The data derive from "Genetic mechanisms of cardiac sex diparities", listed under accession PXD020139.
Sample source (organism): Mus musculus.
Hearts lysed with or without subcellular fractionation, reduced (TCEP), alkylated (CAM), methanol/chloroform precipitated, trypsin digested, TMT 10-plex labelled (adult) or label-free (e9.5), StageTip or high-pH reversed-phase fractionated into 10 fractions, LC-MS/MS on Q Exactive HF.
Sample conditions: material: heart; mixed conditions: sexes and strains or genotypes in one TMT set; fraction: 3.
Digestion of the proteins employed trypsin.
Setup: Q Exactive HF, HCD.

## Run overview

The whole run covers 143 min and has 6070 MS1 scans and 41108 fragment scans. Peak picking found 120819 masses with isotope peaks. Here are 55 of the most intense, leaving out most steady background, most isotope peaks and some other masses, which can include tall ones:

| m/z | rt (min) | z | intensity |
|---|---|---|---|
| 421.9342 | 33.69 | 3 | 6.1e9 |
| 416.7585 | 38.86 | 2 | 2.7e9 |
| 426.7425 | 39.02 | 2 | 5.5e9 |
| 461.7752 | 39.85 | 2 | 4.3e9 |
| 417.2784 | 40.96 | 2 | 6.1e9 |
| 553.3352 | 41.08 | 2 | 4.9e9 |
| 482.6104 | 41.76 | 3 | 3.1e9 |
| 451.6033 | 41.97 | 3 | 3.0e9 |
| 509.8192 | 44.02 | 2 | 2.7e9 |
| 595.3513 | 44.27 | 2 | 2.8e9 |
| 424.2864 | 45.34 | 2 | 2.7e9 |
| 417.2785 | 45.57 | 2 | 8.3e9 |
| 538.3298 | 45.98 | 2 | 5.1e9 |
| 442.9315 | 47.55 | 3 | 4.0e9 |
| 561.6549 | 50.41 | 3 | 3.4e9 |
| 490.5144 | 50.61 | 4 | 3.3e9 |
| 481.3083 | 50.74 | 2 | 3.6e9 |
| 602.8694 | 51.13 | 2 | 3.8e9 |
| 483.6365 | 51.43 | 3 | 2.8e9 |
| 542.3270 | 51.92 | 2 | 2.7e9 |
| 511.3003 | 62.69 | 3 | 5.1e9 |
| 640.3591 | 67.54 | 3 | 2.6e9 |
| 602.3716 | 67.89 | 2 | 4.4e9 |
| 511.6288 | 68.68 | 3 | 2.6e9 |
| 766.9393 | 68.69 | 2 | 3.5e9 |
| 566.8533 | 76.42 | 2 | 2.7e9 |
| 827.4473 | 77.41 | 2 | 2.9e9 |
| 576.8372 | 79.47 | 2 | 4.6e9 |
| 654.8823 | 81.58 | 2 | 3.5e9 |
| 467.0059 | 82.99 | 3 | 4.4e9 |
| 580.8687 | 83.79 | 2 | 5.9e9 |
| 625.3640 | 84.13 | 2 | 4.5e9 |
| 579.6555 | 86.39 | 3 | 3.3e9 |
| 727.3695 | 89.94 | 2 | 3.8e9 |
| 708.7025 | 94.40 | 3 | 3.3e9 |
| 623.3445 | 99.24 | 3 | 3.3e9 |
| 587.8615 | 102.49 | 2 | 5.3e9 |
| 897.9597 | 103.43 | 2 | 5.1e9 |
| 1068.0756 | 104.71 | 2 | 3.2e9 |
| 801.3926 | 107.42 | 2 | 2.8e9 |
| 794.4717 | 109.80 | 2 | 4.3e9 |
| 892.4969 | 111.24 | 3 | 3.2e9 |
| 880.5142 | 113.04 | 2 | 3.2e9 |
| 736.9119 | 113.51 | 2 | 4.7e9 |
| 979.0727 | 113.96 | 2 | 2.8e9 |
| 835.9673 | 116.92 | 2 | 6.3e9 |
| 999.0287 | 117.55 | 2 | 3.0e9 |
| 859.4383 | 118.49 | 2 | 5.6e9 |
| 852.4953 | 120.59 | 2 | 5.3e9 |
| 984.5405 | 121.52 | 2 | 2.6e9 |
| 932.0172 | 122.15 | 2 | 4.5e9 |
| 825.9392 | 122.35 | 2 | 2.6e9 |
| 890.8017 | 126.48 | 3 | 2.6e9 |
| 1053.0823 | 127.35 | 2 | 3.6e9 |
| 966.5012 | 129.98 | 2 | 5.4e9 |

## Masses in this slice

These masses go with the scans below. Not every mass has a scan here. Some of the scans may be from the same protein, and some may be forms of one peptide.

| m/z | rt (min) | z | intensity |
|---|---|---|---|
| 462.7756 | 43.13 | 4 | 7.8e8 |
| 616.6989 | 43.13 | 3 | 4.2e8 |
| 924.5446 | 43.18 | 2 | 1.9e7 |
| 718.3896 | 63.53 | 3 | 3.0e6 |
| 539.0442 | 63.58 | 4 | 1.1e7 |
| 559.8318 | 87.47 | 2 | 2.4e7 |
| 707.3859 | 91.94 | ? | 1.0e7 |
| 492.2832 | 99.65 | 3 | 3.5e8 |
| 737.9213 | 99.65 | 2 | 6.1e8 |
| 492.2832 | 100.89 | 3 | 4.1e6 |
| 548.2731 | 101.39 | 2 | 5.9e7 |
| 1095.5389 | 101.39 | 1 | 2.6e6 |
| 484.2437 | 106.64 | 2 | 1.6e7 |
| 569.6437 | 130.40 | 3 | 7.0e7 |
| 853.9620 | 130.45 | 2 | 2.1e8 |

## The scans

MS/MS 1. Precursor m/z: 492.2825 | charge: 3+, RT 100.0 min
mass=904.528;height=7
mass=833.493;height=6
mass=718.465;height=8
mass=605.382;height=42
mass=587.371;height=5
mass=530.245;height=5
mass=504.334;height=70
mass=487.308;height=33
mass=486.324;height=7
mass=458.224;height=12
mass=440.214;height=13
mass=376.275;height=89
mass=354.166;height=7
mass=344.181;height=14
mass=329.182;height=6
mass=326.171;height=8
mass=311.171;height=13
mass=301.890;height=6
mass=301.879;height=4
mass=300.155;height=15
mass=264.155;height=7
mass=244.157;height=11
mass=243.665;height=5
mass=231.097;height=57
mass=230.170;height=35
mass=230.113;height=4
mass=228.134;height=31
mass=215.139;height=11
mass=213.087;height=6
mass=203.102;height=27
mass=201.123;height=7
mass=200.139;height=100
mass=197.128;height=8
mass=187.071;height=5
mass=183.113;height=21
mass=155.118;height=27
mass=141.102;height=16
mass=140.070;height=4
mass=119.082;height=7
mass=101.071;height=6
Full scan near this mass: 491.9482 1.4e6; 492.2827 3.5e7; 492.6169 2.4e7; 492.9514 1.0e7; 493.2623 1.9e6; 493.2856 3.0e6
Candidate peptides:
1) NITEIADLTQK[TMT6plex] 99%
Protein: Troponin I, cardiac muscle (Tnni3, P48787)
Peak assignments: a2 (200.139), y1 (376.275), y2 (504.334), internal TE (231.097), y3 (605.382), whole tag (230.170), y2-17 (487.308), b2 (228.134), internal TE-28 (203.102), internal IAD (300.155), internal ITE (344.181), b3-18 (311.171), b4-18 (440.214), b4 (458.224), internal IT (215.139), y2-17(2+) (244.157), y4 (718.465), internal IT-18 (197.128), internal ITE-18 (326.171), y2-18 (486.324), y6 (904.528), y5 (833.493), imm. Q (101.071), b3 (329.182), internal TE-18 (213.087), y3-18 (587.371), internal AD (187.071), internal TQ (230.113)

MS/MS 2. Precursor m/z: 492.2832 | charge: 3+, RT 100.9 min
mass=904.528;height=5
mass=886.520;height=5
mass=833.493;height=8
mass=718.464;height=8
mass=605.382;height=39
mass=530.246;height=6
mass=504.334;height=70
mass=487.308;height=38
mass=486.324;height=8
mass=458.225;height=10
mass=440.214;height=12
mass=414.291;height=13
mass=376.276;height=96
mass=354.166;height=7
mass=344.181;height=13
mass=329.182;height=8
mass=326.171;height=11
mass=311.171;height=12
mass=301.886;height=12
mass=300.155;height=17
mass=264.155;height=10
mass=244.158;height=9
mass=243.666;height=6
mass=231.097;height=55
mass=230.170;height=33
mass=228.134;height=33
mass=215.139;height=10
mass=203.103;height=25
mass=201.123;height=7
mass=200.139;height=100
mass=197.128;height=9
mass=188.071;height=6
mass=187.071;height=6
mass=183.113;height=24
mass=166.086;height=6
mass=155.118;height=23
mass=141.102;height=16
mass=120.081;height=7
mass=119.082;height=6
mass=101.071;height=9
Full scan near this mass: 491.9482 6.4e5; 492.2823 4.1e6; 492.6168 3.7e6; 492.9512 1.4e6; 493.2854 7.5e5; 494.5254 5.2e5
The same precursor as scan 1. Recurring here: that scan's b3, b4, y1, y2, y3, y4, y5 and y6.
Candidate peptides:
1) NITEIADLTQK[TMT6plex] 99%
Protein: Troponin I, cardiac muscle (Tnni3, P48787)
Peak assignments: a2 (200.139), y1 (376.276), y2 (504.334), internal TE (231.097), y3 (605.382), y2-17 (487.308), b2 (228.134), whole tag (230.170), internal TE-28 (203.103), internal IAD (300.155), internal ITE (344.181), b3-18 (311.171), b4-18 (440.214), internal ITE-18 (326.171), b4 (458.225), internal IT (215.139), y2-17(2+) (244.158), internal IT-18 (197.128), imm. Q (101.071), y5 (833.493), y2-18 (486.324), b3 (329.182), y4 (718.464), internal AD (187.071), y6 (904.528), y6-18 (886.520)

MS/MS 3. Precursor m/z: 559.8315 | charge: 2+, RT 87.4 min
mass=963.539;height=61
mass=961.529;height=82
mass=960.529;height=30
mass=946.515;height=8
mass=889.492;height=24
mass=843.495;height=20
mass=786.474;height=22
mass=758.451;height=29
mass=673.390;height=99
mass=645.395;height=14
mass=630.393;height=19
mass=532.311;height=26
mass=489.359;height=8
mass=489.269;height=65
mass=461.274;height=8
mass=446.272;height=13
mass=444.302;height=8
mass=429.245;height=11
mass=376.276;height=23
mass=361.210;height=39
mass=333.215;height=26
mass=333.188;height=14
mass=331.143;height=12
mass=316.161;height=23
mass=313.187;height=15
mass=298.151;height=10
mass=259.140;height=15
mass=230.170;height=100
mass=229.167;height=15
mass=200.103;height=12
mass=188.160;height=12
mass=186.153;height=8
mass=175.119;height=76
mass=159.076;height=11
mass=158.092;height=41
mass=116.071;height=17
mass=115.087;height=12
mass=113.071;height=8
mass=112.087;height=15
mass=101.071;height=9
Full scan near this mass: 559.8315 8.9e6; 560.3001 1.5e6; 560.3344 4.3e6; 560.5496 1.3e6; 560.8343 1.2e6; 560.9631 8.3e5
Candidate peptides:
1) [TMT6plex]-MQALLGTR 99%
Protein: Troponin I, cardiac muscle (Tnni3, P48787)
Peak assignments: whole tag (230.170), b4 (673.390), y1 (175.119), b2 (489.269), y1-17 (158.092), b1 (361.210), y7 (758.451), a1 (333.215), a3 (532.311), y3-17 (316.161), b5 (786.474), b6 (843.495), y6 (630.393), y2-17 (259.140), internal QAL (313.187), imm. R-17 (112.087), a4 (645.395), y3 (333.188), y4 (446.272), internal QA (200.103), internal GT (159.076), y4-17 (429.245), imm. Q (101.071), a2 (461.274)

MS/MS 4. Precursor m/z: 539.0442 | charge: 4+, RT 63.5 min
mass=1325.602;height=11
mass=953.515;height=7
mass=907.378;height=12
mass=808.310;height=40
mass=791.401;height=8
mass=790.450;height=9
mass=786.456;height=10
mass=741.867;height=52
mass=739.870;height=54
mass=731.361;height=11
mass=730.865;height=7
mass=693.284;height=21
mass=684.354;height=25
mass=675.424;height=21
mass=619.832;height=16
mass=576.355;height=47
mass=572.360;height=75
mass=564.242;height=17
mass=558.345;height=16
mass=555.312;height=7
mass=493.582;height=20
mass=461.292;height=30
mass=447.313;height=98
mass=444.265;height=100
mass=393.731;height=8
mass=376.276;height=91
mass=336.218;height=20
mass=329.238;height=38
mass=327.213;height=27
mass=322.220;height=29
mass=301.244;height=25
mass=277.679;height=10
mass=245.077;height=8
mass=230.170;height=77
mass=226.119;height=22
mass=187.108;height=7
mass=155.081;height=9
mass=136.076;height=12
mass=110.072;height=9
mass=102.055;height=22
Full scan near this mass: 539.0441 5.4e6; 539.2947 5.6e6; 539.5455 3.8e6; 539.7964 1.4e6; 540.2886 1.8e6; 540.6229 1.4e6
Candidate peptides:
1) VDK[TMT6plex]VDEERYDVEAK[TMT6plex] 99%
Protein: Troponin I, cardiac muscle (Tnni3, P48787)
Peak assignments: y2 (447.313), y1 (376.276), whole tag (230.170), b3 (572.360), b10(2+) (739.870), y10(2+) (741.867), y3 (576.355), b4-18(2+) (327.213), y9(2+) (684.354), imm. E (102.055), y4 (675.424), b10(3+) (493.582), b4(2+) (336.218), internal ERYD (564.242), y8(2+) (619.832), y3-18 (558.345), imm. Y (136.076), b10-17(2+) (731.361), b3-18(2+) (277.679), b5 (786.456), y5 (790.450), internal DE (245.077), y11(2+) (791.401), b5(2+) (393.731), b10-18(2+) (730.865), y7(2+) (555.312), y6 (953.515), a2 (187.108)

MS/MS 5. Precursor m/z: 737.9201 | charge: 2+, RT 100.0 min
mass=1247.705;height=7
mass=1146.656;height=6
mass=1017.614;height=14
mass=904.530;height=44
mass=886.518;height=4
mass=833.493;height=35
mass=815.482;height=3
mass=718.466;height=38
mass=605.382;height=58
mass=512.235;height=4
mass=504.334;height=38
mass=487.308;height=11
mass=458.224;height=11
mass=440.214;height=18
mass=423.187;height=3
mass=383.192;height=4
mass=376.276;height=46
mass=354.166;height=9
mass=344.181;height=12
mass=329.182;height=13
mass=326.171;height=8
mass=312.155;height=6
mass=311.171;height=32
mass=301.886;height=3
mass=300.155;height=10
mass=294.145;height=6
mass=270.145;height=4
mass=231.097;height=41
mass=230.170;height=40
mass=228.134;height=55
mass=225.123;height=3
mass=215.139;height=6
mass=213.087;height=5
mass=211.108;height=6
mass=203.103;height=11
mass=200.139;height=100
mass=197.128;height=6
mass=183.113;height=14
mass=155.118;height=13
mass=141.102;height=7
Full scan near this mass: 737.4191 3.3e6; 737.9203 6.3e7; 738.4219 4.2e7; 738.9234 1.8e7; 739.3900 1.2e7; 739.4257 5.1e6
Same neutral mass as scan 1, at another charge and at about the same time. Recurring here: scan 1's b3, b4, y1, y2, y3, y4, y5 and y6.
Candidate peptides:
1) NITEIADLTQK[TMT6plex] 99%
Protein: Troponin I, cardiac muscle (Tnni3, P48787)
Peak assignments: a2 (200.139), y3 (605.382), b2 (228.134), y1 (376.276), y6 (904.530), internal TE (231.097), whole tag (230.170), y2 (504.334), y4 (718.466), y5 (833.493), b3-18 (311.171), b4-18 (440.214), y7 (1017.614), b3 (329.182), internal ITE (344.181), internal TE-28 (203.103), y2-17 (487.308), b4 (458.224), internal IAD (300.155), internal ITE-18 (326.171), y9 (1247.705), internal IT (215.139), internal IT-18 (197.128), b3-17 (312.155), y8 (1146.656), b2-17 (211.108), internal TE-18 (213.087), y6-18 (886.518), y5-18 (815.482)

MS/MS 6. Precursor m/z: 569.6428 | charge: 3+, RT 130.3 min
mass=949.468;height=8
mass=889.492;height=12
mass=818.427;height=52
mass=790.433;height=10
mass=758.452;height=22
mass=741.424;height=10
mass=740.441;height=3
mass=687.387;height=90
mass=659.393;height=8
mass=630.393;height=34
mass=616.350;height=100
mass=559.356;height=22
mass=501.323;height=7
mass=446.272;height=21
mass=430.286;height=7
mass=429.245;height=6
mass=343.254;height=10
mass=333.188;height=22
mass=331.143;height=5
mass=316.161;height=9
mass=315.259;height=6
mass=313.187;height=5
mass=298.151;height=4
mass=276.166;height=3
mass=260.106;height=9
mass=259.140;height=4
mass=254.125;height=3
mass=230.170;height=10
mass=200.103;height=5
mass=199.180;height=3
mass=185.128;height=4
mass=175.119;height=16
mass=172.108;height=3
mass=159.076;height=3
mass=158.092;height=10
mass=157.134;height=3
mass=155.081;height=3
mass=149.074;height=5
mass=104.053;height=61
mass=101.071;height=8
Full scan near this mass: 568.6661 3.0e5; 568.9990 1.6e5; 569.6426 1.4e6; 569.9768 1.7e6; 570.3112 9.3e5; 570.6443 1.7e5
Compared with scan 3, this peptide measures about 588.26 Da heavier. The peaks in common include scan 3's y1, y3, y4, y6 and y7. Shifted by that mass: scan 3's b1 to 949.468 (b7 here).
Candidate peptides:
1) [TMT6plex]-ISADAMMQALLGTR 99%
Protein: Troponin I, cardiac muscle (Tnni3, P48787)
Peak assignments: b4 (616.350), b5 (687.387), imm. M (104.053), b6 (818.427), y6 (630.393), y3 (333.188), y5 (559.356), y7 (758.452), y4 (446.272), y1 (175.119), y8 (889.492), a6 (790.433), b1 (343.254), y7-17 (741.424), y1-17 (158.092), whole tag (230.170), internal MQ (260.106), y3-17 (316.161), imm. Q (101.071), b7 (949.468), a5 (659.393), b3 (501.323), b2 (430.286), a1 (315.259), y4-17 (429.245), internal MQA (331.143), internal QAL (313.187), internal QA (200.103), y2-17 (259.140), internal AL (185.128), internal AL-28 (157.134), y2 (276.166), internal QA-28 (172.108), internal SA (159.076), y7-18 (740.441)

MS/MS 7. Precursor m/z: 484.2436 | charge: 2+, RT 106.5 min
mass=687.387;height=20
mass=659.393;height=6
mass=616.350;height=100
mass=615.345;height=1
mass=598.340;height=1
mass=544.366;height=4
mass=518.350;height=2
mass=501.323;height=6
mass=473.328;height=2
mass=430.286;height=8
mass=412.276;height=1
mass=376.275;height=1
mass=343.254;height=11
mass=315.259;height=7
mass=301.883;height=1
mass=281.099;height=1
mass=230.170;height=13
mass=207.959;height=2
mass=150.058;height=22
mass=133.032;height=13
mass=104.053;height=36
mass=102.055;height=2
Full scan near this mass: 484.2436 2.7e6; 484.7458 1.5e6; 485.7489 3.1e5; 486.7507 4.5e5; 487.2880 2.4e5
Against scan 6, this peptide measures about 739.43 Da lighter. The peaks in common include that scan's b1, b2, b3, b4 and b5. Shifted by that mass: that scan's y8 to 150.058 (y1 here).
Candidate peptides:
1) [TMT6plex]-ISADAMM 99%
Protein: Troponin I, cardiac muscle (Tnni3, P48787)
Peak assignments: b4 (616.350), imm. M (104.053), y1 (150.058), b5 (687.387), whole tag (230.170), b1 (343.254), b2 (430.286), a1 (315.259), a5 (659.393), b3 (501.323), a3 (473.328), y2 (281.099), b2-18 (412.276), b4-18 (598.340)

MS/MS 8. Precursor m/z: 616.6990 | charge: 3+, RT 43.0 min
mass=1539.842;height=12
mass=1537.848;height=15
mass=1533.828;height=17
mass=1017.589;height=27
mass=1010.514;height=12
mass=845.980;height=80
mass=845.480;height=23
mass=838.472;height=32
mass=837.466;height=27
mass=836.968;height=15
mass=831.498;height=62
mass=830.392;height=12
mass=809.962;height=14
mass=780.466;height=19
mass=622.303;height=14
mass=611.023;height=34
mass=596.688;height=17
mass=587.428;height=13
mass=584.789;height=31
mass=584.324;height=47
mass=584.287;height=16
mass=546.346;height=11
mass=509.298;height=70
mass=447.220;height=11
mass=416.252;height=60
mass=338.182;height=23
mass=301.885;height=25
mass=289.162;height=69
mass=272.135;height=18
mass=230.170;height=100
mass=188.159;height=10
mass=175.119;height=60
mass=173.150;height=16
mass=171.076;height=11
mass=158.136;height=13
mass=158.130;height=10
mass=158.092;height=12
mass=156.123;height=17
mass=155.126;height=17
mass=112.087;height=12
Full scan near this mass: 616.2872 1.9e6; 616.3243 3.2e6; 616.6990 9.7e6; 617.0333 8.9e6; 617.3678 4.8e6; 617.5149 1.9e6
Candidate peptides:
1) [TMT6plex]-K[TMT6plex]EDIEK[TMT6plex]ENR 99%
Protein: Troponin I, cardiac muscle (Tnni3, P48787)
Peak assignments: whole tag (230.170), y6(2+) (509.298), y2 (289.162), b3 (831.498), y1 (175.119), b3(2+) (416.252), precursor-17(3+) (611.023), y6 (1017.589), b7(2+) (780.466), y2-17 (272.135), b1 (587.428), y1-17 (158.092), imm. R-17 (112.087)

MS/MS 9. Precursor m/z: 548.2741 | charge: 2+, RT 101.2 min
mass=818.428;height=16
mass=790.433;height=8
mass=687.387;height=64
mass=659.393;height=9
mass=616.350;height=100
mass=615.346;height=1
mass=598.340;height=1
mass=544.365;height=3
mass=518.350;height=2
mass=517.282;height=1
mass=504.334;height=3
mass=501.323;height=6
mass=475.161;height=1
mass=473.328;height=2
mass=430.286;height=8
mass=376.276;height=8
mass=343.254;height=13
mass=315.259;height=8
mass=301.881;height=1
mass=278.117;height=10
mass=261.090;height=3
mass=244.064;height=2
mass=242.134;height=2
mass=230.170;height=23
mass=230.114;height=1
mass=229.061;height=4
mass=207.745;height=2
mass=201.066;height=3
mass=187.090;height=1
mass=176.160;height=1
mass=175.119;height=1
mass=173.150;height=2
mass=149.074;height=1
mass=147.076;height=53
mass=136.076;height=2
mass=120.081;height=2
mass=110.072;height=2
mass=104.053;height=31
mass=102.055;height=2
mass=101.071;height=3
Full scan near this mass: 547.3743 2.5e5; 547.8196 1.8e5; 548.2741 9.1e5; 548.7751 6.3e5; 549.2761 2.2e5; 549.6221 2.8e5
Relative to scan 7, the neutral mass is about 128.06 Da heavier. Recurring here: scan 7's b1, b2, b3, b4 and b5. Moved by the same mass: that scan's y1 to 278.117 (y2 here).
Candidate peptides:
1) [TMT6plex]-ISADAMMQ 99%
Protein: Troponin I, cardiac muscle (Tnni3, P48787)
Peak assignments: b4 (616.350), b5 (687.387), y1 (147.076), imm. M (104.053), whole tag (230.170), b6 (818.428), b1 (343.254), y2 (278.117), a5 (659.393), a1 (315.259), b2 (430.286), a6 (790.433), b3 (501.323), imm. Q (101.071), y2-17 (261.090), a3 (473.328), b4-18 (598.340)

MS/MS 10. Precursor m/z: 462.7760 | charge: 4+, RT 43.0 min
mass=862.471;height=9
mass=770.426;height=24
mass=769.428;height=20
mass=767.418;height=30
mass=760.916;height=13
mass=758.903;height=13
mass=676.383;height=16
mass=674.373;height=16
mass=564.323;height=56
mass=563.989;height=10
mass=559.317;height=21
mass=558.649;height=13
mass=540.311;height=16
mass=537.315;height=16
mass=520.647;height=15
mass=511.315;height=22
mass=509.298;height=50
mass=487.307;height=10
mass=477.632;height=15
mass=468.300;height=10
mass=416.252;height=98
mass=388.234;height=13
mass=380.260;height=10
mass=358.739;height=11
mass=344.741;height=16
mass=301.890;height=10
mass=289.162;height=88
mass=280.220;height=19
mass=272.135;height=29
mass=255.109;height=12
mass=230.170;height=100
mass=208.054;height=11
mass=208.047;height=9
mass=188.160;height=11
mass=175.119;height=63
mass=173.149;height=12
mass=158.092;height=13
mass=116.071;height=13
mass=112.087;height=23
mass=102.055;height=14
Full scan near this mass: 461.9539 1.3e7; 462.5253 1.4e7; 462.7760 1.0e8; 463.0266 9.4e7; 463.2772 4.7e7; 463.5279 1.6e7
The same neutral mass as scan 8, in a different charge state and at about the same time. Recurring here: scan 8's b3(2+), y1, y2 and y6(2+).
Candidate peptides:
1) [TMT6plex]-K[TMT6plex]EDIEK[TMT6plex]ENR 99%
Protein: Troponin I, cardiac muscle (Tnni3, P48787)
Peak assignments: whole tag (230.170), b3(2+) (416.252), y2 (289.162), y1 (175.119), y6(2+) (509.298), y2-17 (272.135), imm. R-17 (112.087), b5(2+) (537.315), b7(3+) (520.647), b6(3+) (477.632), imm. E (102.055), y1-17 (158.092), y4(2+) (388.234), b2(2+) (358.739), internal EK[TMT6plex] (487.307)

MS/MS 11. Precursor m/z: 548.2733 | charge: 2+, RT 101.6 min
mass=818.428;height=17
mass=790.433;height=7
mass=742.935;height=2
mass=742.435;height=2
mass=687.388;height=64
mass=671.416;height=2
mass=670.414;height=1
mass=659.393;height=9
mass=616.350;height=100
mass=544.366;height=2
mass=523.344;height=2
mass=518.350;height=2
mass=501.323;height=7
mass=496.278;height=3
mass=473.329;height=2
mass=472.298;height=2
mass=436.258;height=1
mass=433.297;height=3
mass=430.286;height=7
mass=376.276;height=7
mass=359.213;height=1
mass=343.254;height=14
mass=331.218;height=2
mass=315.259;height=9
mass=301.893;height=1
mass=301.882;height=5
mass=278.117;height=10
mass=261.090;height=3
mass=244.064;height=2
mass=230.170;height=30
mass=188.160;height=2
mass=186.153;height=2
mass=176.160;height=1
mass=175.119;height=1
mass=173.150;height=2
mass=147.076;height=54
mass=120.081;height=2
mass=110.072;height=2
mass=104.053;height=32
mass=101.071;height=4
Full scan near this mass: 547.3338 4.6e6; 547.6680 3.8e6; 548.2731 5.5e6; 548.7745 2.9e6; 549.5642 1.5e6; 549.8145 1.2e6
Same precursor as scan 9 and at about the same time. Shared peaks include that scan's b1, b2, b3, b4, b5, b6, y1 and y2.
Candidate peptides:
1) [TMT6plex]-ISADAMMQ 99%
Protein: Troponin I, cardiac muscle (Tnni3, P48787)
Peak assignments: b4 (616.350), b5 (687.388), y1 (147.076), imm. M (104.053), whole tag (230.170), b6 (818.428), b1 (343.254), y2 (278.117), a5 (659.393), a1 (315.259), b2 (430.286), a6 (790.433), b3 (501.323), imm. Q (101.071), y2-17 (261.090), a3 (473.329)

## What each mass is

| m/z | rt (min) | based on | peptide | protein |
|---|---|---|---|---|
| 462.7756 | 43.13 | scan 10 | [TMT6plex]-K[TMT6plex]EDIEK[TMT6plex]ENR | Tnni3 |
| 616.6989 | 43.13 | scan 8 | [TMT6plex]-K[TMT6plex]EDIEK[TMT6plex]ENR | Tnni3 |
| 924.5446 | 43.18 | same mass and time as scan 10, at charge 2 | [TMT6plex]-K[TMT6plex]EDIEK[TMT6plex]ENR | Tnni3 |
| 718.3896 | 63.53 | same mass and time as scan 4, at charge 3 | VDK[TMT6plex]VDEERYDVEAK[TMT6plex] | Tnni3 |
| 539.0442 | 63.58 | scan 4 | VDK[TMT6plex]VDEERYDVEAK[TMT6plex] | Tnni3 |
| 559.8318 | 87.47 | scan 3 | [TMT6plex]-MQALLGTR | Tnni3 |
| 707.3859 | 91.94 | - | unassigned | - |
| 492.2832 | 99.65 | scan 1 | NITEIADLTQK[TMT6plex] | Tnni3 |
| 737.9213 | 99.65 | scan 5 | NITEIADLTQK[TMT6plex] | Tnni3 |
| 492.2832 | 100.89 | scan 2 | NITEIADLTQK[TMT6plex] | Tnni3 |
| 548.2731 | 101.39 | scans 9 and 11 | [TMT6plex]-ISADAMMQ | Tnni3 |
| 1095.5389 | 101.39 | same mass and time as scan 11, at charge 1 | [TMT6plex]-ISADAMMQ | Tnni3 |
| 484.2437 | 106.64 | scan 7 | [TMT6plex]-ISADAMM | Tnni3 |
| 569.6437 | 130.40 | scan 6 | [TMT6plex]-ISADAMMQALLGTR | Tnni3 |
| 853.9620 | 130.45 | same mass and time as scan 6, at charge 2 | [TMT6plex]-ISADAMMQALLGTR | Tnni3 |

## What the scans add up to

- Scans 1, 2, 3, 4, 5, 6, 7, 8, 9, 10 and 11: 7 peptides of Troponin I, cardiac muscle (Tnni3, P48787). These scans cover residues 105-118, 122-132, 150-163 and 179-187 of its 211 residues.